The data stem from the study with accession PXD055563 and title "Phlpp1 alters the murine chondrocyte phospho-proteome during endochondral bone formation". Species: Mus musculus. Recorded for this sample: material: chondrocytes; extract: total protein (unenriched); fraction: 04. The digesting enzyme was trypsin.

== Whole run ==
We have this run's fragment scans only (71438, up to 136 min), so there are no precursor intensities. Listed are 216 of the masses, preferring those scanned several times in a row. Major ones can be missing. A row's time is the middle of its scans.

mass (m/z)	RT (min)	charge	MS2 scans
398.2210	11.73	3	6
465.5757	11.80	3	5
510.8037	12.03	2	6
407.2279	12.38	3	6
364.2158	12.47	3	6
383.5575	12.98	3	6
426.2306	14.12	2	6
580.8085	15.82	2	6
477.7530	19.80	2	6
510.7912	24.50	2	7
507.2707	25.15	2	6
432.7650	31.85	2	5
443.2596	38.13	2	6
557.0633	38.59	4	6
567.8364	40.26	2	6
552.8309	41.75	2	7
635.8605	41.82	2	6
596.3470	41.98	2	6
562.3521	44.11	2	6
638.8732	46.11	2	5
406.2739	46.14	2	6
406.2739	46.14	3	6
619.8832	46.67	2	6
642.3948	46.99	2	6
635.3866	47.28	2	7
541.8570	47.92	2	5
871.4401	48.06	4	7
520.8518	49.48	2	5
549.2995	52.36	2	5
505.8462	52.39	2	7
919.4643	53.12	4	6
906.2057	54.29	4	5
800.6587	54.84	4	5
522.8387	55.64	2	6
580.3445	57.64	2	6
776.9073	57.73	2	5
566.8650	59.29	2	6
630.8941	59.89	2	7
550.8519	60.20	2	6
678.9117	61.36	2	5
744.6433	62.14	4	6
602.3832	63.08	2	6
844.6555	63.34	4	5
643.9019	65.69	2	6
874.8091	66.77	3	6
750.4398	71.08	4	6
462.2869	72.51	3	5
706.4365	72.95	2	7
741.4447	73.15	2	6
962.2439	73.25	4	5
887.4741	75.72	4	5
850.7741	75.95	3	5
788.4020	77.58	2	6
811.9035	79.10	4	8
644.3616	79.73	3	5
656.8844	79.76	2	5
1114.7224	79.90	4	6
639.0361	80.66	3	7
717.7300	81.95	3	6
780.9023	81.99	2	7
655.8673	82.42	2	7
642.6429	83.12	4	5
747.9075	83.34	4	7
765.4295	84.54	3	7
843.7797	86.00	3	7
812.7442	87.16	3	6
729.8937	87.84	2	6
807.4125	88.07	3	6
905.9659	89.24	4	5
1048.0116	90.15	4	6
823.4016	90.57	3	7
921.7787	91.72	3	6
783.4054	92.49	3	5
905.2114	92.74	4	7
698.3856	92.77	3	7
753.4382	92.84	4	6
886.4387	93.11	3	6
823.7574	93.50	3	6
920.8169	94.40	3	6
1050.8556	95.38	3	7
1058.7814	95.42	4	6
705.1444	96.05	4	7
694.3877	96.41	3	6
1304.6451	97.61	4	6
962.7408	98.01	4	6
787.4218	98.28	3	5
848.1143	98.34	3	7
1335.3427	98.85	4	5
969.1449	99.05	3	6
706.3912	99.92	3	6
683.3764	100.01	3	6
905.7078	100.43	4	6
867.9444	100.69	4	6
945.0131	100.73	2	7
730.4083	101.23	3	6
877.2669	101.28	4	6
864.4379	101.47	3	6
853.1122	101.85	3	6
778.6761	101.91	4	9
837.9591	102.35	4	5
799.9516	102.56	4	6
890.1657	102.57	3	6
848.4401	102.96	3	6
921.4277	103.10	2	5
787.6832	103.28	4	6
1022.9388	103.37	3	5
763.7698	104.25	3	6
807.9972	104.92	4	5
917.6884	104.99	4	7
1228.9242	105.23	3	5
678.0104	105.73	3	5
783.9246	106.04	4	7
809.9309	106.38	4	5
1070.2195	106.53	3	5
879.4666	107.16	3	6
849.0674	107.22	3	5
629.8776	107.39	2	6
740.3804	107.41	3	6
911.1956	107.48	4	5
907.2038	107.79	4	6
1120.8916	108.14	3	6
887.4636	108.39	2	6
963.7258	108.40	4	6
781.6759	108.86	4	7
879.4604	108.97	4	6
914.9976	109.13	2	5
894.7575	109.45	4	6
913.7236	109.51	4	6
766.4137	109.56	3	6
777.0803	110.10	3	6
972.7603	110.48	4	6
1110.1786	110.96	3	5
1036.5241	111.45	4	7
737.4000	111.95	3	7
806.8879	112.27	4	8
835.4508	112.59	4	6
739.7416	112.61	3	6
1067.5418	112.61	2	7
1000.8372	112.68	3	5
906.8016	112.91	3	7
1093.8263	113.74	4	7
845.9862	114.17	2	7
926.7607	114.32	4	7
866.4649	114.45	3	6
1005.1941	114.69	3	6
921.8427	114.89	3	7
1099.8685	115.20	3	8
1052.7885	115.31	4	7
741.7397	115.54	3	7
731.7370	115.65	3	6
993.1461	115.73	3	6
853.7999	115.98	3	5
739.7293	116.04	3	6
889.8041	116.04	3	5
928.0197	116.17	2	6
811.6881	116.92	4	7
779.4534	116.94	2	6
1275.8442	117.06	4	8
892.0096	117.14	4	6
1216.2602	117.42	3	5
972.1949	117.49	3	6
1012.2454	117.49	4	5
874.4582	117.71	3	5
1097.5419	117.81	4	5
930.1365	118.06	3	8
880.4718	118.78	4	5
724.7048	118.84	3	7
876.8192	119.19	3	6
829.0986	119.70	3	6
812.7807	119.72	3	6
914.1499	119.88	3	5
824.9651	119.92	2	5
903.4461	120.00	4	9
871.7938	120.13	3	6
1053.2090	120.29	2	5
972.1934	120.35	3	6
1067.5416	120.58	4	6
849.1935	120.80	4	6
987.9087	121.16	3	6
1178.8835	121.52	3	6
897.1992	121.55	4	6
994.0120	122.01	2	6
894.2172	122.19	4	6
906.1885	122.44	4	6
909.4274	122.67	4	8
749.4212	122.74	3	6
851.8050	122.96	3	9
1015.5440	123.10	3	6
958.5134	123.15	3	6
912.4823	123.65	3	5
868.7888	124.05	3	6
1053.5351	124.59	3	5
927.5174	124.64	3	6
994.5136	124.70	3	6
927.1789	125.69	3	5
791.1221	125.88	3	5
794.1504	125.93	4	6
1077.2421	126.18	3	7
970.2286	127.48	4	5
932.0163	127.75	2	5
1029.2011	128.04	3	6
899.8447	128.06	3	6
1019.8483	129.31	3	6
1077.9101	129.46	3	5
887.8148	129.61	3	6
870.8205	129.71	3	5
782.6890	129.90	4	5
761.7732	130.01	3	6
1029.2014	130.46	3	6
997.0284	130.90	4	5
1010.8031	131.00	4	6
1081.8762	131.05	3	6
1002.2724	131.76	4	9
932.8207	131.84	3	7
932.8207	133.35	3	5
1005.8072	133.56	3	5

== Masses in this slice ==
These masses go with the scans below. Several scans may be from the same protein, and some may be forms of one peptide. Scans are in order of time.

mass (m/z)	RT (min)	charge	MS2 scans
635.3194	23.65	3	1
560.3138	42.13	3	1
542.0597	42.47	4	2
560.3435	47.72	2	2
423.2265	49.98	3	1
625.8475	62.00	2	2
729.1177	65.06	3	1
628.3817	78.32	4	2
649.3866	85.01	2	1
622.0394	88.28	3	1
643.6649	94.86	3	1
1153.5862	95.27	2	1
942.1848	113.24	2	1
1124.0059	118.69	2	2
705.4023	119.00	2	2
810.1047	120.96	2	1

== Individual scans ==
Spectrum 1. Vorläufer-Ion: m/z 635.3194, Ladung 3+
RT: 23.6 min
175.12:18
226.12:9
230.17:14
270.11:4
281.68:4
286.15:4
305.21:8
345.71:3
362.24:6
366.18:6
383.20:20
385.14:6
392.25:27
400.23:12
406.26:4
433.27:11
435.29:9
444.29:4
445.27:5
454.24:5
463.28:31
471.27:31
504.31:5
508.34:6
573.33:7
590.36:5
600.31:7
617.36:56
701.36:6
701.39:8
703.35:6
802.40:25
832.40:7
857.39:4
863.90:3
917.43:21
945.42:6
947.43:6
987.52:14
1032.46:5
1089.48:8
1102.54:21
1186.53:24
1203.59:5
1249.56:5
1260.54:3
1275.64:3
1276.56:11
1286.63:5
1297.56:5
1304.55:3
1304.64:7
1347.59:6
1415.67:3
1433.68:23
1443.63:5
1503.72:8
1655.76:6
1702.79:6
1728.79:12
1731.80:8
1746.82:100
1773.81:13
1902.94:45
Ions assigned: y1 (175.12) | int. PGD (270.11) | y2-NH3 (286.15) | tag ion (305.21) | y3-NH3 (383.20) | int. PGDD (385.14) | y3 (400.23) | y4-NH3 (454.24) | y4 (471.27) | b2-NH3 (573.33) | b2 (590.36) | y5 (600.31) | y6 (701.36) | b3-NH3 (701.39) | y7 (802.40) | y8 (917.43) | b6 (987.52) | y9 (1032.46) | y10 (1089.48) | b7 (1102.54) | y11 (1186.53) | b8 (1203.59) | b9-H2O (1286.63) | y12-NH3 (1297.56) | b9 (1304.64) | b10-H2O (1415.67) | b10 (1433.68) | y13 (1443.63)
Candidate: (+304.21)-REQPGDDTTEAPQR (prob. 0.99)
Protein: Protein OS-9 (Os9, Q8K2C7)

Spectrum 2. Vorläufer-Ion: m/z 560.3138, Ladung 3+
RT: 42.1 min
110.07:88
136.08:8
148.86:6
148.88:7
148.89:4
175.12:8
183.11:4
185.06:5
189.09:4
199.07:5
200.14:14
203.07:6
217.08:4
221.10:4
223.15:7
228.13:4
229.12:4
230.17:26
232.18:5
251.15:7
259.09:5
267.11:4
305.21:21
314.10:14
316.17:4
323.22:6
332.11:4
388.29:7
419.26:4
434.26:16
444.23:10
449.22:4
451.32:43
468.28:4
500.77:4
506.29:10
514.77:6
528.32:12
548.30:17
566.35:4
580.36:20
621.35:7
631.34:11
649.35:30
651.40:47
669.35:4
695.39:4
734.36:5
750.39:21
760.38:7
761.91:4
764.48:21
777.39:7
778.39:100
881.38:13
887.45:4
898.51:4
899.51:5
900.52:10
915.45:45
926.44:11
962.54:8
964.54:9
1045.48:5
Ions assigned: imm H (110.07) | int. HL-CO (223.15) | int. HL (251.15) | int. EH (267.11) | tag ion (305.21) | b1 (434.26) | b5-H2O++ (449.22) | y1 (451.32) | b6++ (514.77) | b2 (548.30) | y2 (580.36) | a3 (621.35) | b3-H2O (631.34) | b3 (649.35) | y3 (651.40) | a4 (750.39) | b4-H2O (760.38) | y4 (764.48) | b4 (778.39) | a5 (887.45) | b5 (915.45)
Candidate: (+304.21)-ENTEHLAEK(+304.21) (prob. 0.99)
Protein: Centrosomal protein of 170 kDa protein B (Cep170b, Q80U49)

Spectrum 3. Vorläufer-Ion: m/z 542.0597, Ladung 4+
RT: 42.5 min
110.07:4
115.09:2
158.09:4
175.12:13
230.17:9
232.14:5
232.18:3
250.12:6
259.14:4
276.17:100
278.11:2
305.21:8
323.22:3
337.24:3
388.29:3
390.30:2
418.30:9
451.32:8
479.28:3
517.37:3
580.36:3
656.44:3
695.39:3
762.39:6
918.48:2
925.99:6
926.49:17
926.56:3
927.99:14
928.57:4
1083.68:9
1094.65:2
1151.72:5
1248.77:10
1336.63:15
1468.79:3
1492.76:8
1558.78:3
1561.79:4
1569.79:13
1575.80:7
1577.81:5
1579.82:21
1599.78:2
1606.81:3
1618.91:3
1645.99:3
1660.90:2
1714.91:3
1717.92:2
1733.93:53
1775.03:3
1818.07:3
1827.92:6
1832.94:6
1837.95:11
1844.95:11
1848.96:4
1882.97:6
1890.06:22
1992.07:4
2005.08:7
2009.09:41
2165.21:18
Ions assigned: y1-NH3 (158.09) | y1 (175.12) | y2-NH3 (259.14) | y2 (276.17) | tag ion (305.21) | b3++ (337.24) | a1 (390.30) | b1 (418.30) | b2 (517.37) | b3-NH3 (656.44) | y11 (1492.76) | b10 (1645.99) | b11 (1775.03) | b12 (1890.06) | precursor (2165.21)
Candidate: (+304.21)-IVRPGAEGK(+304.21)EEDTR (prob. 0.99)
Protein: Protein OS-9 (Os9, Q8K2C7)

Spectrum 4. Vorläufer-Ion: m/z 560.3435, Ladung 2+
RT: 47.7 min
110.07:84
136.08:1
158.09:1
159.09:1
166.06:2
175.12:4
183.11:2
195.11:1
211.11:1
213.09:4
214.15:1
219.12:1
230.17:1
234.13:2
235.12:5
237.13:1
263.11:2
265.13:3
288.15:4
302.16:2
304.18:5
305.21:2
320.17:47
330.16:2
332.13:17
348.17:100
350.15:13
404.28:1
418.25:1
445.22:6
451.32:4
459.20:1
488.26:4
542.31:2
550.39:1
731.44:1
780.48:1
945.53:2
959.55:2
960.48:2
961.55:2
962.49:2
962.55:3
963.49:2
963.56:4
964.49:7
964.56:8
Ions assigned: y1-NH3 (158.09) | y1 (175.12) | tag ion (305.21) | b1 (404.28) | b4 (731.44)
Candidate: (+304.21)-VQQALTR (prob. 0.90)
Protein: Centrosomal protein of 170 kDa protein B (Cep170b, Q80U49)

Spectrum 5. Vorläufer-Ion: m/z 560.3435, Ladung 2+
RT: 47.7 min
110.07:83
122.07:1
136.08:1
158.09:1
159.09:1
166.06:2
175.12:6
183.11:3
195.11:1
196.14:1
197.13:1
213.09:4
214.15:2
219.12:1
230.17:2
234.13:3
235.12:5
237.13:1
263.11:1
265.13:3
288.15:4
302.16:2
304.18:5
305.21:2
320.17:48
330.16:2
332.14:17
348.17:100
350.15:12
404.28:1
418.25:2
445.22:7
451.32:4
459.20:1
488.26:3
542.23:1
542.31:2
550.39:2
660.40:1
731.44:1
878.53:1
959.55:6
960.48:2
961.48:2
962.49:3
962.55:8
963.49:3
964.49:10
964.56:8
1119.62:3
Same precursor as scan 4 and at about the same time. The peaks in common include that scan's b1, b4 and y1.
Ions assigned: y1-NH3 (158.09) | y1 (175.12) | tag ion (305.21) | b1 (404.28) | b3 (660.40) | b4 (731.44)
Candidate: (+304.21)-VQQALTR (prob. 0.90)
Protein: Centrosomal protein of 170 kDa protein B (Cep170b, Q80U49)

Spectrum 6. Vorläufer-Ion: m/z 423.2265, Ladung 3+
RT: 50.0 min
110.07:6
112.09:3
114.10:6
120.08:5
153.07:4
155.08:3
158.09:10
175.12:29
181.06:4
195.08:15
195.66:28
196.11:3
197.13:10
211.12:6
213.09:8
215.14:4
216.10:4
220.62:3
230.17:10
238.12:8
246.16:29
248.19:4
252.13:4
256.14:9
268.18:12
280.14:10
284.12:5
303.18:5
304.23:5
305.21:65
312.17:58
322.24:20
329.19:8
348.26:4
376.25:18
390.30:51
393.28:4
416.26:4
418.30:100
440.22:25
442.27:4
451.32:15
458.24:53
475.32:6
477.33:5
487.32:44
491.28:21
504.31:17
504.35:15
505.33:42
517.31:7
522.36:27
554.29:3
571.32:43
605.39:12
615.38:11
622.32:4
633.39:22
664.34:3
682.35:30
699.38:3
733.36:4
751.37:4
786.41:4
Ions assigned: imm R-NH3 (112.09) | y1-NH3 (158.09) | y1 (175.12) | y2 (303.18) | tag ion (305.21) | a1 (348.26) | b1 (376.25) | y3 (416.26) | b2 (491.28) | y4 (517.31) | b3 (622.32)
Candidate: (+304.21)-ADMETLQR (prob. 0.90)
Protein: Threonine--tRNA ligase 1, cytoplasmic (Tars1, Q9D0R2)

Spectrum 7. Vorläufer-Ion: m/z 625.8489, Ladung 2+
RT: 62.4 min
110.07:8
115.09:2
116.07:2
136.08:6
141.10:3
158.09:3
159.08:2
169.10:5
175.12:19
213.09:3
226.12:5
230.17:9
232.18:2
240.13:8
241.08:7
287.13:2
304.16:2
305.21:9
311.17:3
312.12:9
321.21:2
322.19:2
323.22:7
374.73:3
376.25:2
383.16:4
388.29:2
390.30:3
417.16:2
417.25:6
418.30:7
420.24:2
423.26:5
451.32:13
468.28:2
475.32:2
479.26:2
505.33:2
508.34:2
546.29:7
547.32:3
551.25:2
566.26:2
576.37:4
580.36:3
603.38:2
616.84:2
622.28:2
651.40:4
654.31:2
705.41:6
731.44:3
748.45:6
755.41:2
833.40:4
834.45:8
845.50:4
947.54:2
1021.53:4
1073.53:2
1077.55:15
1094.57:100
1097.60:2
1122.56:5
Ions assigned: y1-NH3 (158.09) | y1 (175.12) | y2-NH3 (287.13) | y2 (304.16) | tag ion (305.21) | a1 (390.30) | int. SAEE (417.16) | y3 (417.25) | b1 (418.30) | b2 (505.33) | y4 (546.29) | b3 (576.37) | precursor-H2O++ (616.84) | b4 (705.41) | y7 (833.40) | b5 (834.45) | b6 (947.54)
Candidate: (+304.21)-LSAEELER (prob. 0.99)
Protein: Pre-mRNA-splicing factor CWC25 homolog (Cwc25, Q9DBF7)

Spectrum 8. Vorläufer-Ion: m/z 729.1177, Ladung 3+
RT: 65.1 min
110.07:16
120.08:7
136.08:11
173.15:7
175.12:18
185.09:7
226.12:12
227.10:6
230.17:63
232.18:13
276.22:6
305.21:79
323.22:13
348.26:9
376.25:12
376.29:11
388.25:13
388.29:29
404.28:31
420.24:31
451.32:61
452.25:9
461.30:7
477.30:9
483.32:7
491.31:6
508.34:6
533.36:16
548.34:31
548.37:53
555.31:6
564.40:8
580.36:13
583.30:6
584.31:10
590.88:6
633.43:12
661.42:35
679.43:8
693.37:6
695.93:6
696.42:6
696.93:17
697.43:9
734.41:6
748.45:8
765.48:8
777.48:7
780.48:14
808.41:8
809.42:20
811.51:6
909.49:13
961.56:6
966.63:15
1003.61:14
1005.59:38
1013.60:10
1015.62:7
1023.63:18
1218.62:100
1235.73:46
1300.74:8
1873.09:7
Ions assigned: tag ion (305.21) | a1 (376.29) | b1 (404.28) | y1 (451.32) | b2 (491.31) | b3 (548.34) | y2 (580.36) | b6++ (590.88) | a4 (633.43) | b4 (661.42) | y3 (679.43) | b5 (748.45) | y4 (780.48) | y6 (1005.59)
Candidate: (+304.21)-VSGISK(+304.21)PQTVEK(+304.21) (prob. 0.99)
Protein: Cytospin-A (Specc1l, Q2KN98)

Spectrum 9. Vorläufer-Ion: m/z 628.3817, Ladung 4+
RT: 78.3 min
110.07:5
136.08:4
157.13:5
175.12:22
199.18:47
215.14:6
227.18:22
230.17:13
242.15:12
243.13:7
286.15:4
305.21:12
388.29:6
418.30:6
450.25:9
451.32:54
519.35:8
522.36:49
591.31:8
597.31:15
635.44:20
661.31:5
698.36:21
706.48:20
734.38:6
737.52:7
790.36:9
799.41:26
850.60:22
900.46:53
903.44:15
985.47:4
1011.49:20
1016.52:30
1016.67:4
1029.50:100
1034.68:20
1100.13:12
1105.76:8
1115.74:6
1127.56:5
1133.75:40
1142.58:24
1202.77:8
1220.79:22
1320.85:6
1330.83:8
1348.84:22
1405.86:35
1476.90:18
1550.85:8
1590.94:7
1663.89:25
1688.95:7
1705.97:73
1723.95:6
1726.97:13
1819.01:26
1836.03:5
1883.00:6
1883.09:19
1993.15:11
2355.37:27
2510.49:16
Ions assigned: tag ion (305.21) | y1 (451.32) | y2 (522.36) | y3 (635.44) | y4 (706.48) | b1 (737.52) | b2 (850.60) | b4-H2O (1016.67) | b4 (1034.68) | a5 (1105.76) | b5-H2O (1115.74) | b5 (1133.75) | b6-H2O (1202.77) | b6 (1220.79) | a7 (1320.85) | b7-H2O (1330.83) | b7 (1348.84) | b8 (1405.86) | b9 (1476.90) | b10 (1590.94) | b11-NH3 (1688.95) | b11 (1705.97)
Candidate: (+304.21)-K(+304.21)LPSVSQGANDVALAK(+304.21) (prob. 0.99)
Protein: Cytospin-A (Specc1l, Q2KN98)

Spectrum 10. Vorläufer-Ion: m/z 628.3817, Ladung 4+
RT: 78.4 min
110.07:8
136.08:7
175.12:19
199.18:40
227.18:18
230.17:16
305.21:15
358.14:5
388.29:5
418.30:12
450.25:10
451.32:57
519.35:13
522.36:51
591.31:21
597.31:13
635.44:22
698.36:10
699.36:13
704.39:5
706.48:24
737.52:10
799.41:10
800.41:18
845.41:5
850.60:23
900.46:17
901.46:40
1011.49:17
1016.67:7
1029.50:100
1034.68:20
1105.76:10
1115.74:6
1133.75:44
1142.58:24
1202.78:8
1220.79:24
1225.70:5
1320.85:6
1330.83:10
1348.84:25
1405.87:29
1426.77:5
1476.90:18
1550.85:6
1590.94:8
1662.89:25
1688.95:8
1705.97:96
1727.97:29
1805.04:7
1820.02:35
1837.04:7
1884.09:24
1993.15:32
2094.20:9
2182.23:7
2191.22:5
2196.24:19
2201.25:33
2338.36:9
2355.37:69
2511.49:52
The same precursor as scan 9 and at about the same time. Recurring here: that scan's b8, b9, b10, b11, y1, y2, y3 and y4.
Ions assigned: tag ion (305.21) | int. GAND (358.14) | y1 (451.32) | y2 (522.36) | y3 (635.44) | y4 (706.48) | b1 (737.52) | b2 (850.60) | b4-H2O (1016.67) | b4 (1034.68) | a5 (1105.76) | b5-H2O (1115.74) | b5 (1133.75) | b6-H2O (1202.78) | b6 (1220.79) | a7 (1320.85) | b7-H2O (1330.83) | b7 (1348.84) | b8 (1405.87) | b9 (1476.90) | b10 (1590.94) | b11-NH3 (1688.95) | b11 (1705.97) | b12 (1805.04)
Candidate: (+304.21)-K(+304.21)LPSVSQGANDVALAK(+304.21) (prob. 0.99)
Protein: Cytospin-A (Specc1l, Q2KN98)

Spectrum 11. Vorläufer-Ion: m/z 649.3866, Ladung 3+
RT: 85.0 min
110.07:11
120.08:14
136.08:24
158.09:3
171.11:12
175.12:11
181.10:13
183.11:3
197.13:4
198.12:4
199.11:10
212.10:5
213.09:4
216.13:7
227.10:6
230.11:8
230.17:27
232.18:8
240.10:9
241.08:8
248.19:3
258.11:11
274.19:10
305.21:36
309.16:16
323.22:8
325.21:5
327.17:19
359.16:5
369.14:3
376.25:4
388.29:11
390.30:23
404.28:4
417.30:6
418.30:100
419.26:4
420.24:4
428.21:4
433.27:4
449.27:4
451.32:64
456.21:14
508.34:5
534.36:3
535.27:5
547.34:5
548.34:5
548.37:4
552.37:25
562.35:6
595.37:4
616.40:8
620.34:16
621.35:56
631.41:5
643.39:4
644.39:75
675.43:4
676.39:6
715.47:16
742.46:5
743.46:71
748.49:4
Ions assigned: int. PT-CO (171.11) | int. PT-H2O (181.10) | int. VP (197.13) | int. PT (199.11) | int. TQ-H2O (212.10) | int. PE (227.10) | int. TQ (230.11) | int. QE-H2O (240.10) | int. QE (258.11) | tag ion (305.21) | int. PTQ-H2O (309.16) | y3++ (325.21) | int. PTQ (327.17) | int. TQE (359.16) | a1 (390.30) | b1 (418.30) | y1 (451.32) | int. PTQE (456.21) | y2-H2O (534.36) | y2 (552.37) | a3 (616.40) | y3-H2O (631.41) | b3 (644.39) | a4 (715.47) | b4 (743.46) | y4 (748.49)
Candidate: (+304.21)-LPEVPTQEVPTK(+304.21) (prob. 0.99)
Protein: Centrosomal protein of 170 kDa protein B (Cep170b, Q80U49)

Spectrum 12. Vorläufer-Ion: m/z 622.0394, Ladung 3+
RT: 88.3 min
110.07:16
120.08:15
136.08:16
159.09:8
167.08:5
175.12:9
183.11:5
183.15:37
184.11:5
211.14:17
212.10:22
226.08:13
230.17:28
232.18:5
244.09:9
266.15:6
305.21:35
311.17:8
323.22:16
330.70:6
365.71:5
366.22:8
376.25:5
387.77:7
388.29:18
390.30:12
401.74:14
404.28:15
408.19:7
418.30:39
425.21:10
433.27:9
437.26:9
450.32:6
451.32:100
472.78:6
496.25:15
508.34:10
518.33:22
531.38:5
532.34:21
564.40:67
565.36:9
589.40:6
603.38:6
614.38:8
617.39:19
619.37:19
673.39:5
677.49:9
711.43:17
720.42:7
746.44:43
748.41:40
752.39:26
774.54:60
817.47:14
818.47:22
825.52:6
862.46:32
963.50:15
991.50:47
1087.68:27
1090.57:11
Ions assigned: int. PI-CO (183.15) | int. PI (211.14) | int. EN-H2O (226.08) | int. EN (244.09) | tag ion (305.21) | y4++ (387.77) | a1 (390.30) | b1 (418.30) | y1 (451.32) | b2 (532.34) | y2 (564.40) | b3 (619.37) | y3 (677.49) | a4 (720.42) | b4 (748.41) | y4 (774.54) | b5 (862.46) | a6 (963.50) | b6 (991.50) | b7 (1090.57)
Candidate: (+304.21)-INSENEVPILK(+304.21) (prob. 0.99)
Protein: Centrosomal protein of 170 kDa protein B (Cep170b, Q80U49)

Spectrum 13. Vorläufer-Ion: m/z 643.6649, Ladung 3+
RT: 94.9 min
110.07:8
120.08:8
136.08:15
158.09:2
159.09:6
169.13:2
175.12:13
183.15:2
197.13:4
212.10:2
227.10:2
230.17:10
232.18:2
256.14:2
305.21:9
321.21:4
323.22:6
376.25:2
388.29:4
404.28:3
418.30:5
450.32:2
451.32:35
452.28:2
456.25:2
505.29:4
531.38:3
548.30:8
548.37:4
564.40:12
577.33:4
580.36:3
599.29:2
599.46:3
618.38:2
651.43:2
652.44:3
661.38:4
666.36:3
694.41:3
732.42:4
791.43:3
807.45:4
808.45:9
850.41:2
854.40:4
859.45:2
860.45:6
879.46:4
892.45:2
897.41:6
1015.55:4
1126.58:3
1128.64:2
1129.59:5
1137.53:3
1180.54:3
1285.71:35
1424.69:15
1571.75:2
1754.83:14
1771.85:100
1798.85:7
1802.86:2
Ions assigned: imm Y (136.08) | y1-NH3 (158.09) | imm W (159.09) | y1 (175.12) | tag ion (305.21) | b1 (376.25) | b2 (505.29) | y9++ (599.29) | b3 (618.38) | y5 (666.36) | b4 (732.42) | y7-NH3 (897.41) | b6 (1015.55) | y9-NH3 (1180.54) | y11 (1424.69)
Candidate: (+304.21)-AELNPWPEYINTR and a sodium ion in place of a proton (+21.982 Da), position not fixed by the fragments (prob. 0.90)
Protein: Threonine--tRNA ligase 1, cytoplasmic (Tars1, Q9D0R2)

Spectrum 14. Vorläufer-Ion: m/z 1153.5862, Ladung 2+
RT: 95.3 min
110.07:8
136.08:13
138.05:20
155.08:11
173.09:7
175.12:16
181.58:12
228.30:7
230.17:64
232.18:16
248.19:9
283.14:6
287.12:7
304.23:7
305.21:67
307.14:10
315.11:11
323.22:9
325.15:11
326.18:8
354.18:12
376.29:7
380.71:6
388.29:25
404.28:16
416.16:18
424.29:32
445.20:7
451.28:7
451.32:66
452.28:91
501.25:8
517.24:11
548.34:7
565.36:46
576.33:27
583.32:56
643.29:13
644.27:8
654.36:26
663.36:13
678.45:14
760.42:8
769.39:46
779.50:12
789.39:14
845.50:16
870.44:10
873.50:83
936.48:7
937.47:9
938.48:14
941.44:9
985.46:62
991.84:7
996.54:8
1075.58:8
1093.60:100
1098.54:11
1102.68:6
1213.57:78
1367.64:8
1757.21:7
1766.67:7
Ions assigned: int. PG (155.08) | tag ion (305.21) | int. PGC(+57.02) (315.11) | int. PGC(+57.02)T (416.16) | a1 (424.29) | int. DTDL (445.20) | y1 (451.32) | b1 (452.28) | y2-NH3 (548.34) | y2 (565.36) | b2 (583.32) | int. PGC(+57.02)TLN (643.29) | b3 (654.36) | y3 (678.45) | b4 (769.39) | y4 (779.50) | b5 (870.44) | b6 (985.46) | y6 (996.54) | y7-H2O (1075.58) | y7 (1093.60) | b7 (1098.54) | b8 (1213.57) | b10 (1367.64)
Candidate: (+304.21)-FMADTDLDPGC(+57.02)TLNK(+304.21) (prob. 0.99)
Protein: Threonine--tRNA ligase 1, cytoplasmic (Tars1, Q9D0R2)

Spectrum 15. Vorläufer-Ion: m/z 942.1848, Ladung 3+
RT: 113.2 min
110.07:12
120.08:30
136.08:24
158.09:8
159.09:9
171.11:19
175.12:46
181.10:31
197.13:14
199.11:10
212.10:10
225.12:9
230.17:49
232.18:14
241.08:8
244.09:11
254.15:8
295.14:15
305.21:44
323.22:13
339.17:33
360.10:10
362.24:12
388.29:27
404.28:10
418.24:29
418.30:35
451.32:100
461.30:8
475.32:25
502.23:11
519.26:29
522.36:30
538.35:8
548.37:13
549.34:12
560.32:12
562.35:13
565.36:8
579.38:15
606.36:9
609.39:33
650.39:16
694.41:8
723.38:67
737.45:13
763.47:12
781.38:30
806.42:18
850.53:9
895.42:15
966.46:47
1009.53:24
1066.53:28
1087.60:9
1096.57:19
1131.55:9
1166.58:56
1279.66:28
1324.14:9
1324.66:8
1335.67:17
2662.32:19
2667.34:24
Ions assigned: -
Candidate: unassigned

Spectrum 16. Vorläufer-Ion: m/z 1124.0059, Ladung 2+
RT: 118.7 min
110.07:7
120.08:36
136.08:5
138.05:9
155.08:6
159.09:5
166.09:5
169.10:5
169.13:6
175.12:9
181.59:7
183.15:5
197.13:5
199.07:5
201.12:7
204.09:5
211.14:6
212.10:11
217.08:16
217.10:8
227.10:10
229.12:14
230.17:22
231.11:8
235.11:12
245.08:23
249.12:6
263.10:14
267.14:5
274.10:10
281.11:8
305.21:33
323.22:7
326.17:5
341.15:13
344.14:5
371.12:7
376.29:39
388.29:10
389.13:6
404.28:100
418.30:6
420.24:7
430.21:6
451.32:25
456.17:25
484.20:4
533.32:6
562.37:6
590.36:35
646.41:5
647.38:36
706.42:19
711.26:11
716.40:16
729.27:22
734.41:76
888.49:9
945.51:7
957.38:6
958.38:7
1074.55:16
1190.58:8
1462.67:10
Ions assigned: imm F (120.08) | int. PG (155.08) | imm W (159.09) | y1 (166.09) | int. DT-H2O (199.07) | int. DL-CO (201.12) | int. PGG (212.10) | int. DT (217.08) | int. DL (229.12) | int. ED (245.08) | y2-H2O (263.10) | int. DTG (274.10) | y2 (281.11) | tag ion (305.21) | int. PGGE (341.15) | int. DLD (344.14) | a1 (376.29) | int. DTGD (389.13) | b1 (404.28) | int. PGGED (456.17) | a2 (562.37) | b2 (590.36) | b3 (647.38) | a4 (706.42) | b4-H2O (716.40) | b4 (734.41) | b6 (888.49) | b7 (945.51) | y8 (957.38) | b8 (1074.55) | b12 (1462.67)
Candidate: (+304.21)-VWGSPGGEDTGDLDEFDF (prob. 0.99)
Protein: Protein OS-9 (Os9, Q8K2C7)

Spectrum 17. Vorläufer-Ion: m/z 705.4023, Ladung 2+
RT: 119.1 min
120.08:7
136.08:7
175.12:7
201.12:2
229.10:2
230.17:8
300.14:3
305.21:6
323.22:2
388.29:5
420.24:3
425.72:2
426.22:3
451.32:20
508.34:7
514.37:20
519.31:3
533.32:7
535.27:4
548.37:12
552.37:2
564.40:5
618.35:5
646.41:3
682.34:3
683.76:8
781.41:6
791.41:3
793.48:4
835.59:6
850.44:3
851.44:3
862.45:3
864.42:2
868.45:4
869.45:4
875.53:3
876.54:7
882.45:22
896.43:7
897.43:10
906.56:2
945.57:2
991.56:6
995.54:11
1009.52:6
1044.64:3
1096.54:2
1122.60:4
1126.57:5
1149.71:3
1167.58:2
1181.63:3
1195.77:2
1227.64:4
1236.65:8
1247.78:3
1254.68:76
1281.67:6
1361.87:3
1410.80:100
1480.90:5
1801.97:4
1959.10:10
Ions assigned: imm F (120.08) | y1 (175.12) | tag ion (305.21) | b1 (420.24) | y4 (514.37) | b2 (535.27) | b3 (682.34) | b4 (781.41) | y7 (875.53) | b5 (896.43) | b6 (1009.52) | b7 (1122.60)
Candidate: (+304.21)-DDFVDLLLR (prob. 0.90)
Protein: Serine/threonine-protein phosphatase 6 regulatory subunit 1 (Ppp6r1, Q7TSI3)
Apparently also in the isolation window: (+304.21)-IDFSDIMVLGDINTK(+304.21)PK(+304.21), charge 4, m/z 705.41; its peaks: y1 (451.32) | b2 (533.32) | y2 (548.37) | b5 (882.45) | b6 (995.54) | b7 (1126.57) | y5 (1195.77) | y8 (1480.90)

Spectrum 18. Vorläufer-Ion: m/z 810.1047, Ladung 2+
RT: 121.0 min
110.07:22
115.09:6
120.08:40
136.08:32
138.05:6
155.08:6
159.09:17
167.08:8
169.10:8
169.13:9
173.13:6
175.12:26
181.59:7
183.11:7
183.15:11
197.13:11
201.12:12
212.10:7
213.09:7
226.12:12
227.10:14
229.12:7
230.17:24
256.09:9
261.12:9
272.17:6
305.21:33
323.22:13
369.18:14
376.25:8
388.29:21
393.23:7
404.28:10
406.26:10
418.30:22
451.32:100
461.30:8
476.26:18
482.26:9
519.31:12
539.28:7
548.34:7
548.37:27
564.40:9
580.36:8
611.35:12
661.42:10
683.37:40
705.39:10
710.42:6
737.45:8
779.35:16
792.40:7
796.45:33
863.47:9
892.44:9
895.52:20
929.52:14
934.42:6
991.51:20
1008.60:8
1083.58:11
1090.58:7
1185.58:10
Ions assigned: -
Candidate: unknown

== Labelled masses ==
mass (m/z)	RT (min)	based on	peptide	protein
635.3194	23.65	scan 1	(+304.21)-REQPGDDTTEAPQR	Os9
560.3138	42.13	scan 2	(+304.21)-ENTEHLAEK(+304.21)	Cep170b
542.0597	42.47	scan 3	(+304.21)-IVRPGAEGK(+304.21)EEDTR	Os9
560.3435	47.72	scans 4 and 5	(+304.21)-VQQALTR	Cep170b
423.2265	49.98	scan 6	(+304.21)-ADMETLQR	Tars1
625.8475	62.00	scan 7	(+304.21)-LSAEELER	Cwc25
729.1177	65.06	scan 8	(+304.21)-VSGISK(+304.21)PQTVEK(+304.21)	Specc1l
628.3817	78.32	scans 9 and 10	(+304.21)-K(+304.21)LPSVSQGANDVALAK(+304.21)	Specc1l
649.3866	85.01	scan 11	(+304.21)-LPEVPTQEVPTK(+304.21)	Cep170b
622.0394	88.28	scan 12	(+304.21)-INSENEVPILK(+304.21)	Cep170b
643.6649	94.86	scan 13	(+304.21)-AELNPWPEYINTR and a sodium ion in place of a proton (+21.982 Da), position not fixed by the fragments	Tars1
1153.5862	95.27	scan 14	(+304.21)-FMADTDLDPGC(+57.02)TLNK(+304.21)	Tars1
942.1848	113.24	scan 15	unlabelled	-
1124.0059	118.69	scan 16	(+304.21)-VWGSPGGEDTGDLDEFDF	Os9
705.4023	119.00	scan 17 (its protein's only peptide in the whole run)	(+304.21)-DDFVDLLLR	Ppp6r1 (rests on one peptide)
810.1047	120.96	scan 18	unlabelled	-

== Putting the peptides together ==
- Scans 1, 3 and 16: 3 peptides of Protein OS-9 (Os9, Q8K2C7). These scans cover residues 383-396, 600-613 and 655-672 of its 672 residues.
- Scans 2, 4, 5, 11 and 12: 4 peptides of Centrosomal protein of 170 kDa protein B (Cep170b, Q80U49). These scans cover residues 239-250, 1092-1098, 1434-1442 and 1461-1471 of its 1574 residues.
- Scans 6, 13 and 14: 3 peptides of Threonine--tRNA ligase 1, cytoplasmic (Tars1, Q9D0R2). These scans cover residues 44-56, 288-295 and 645-659 of its 722 residues.
- Scans 8, 9 and 10: 2 peptides of Cytospin-A (Specc1l, Q2KN98). These scans cover residues 14-25 and 137-152 of its 1118 residues.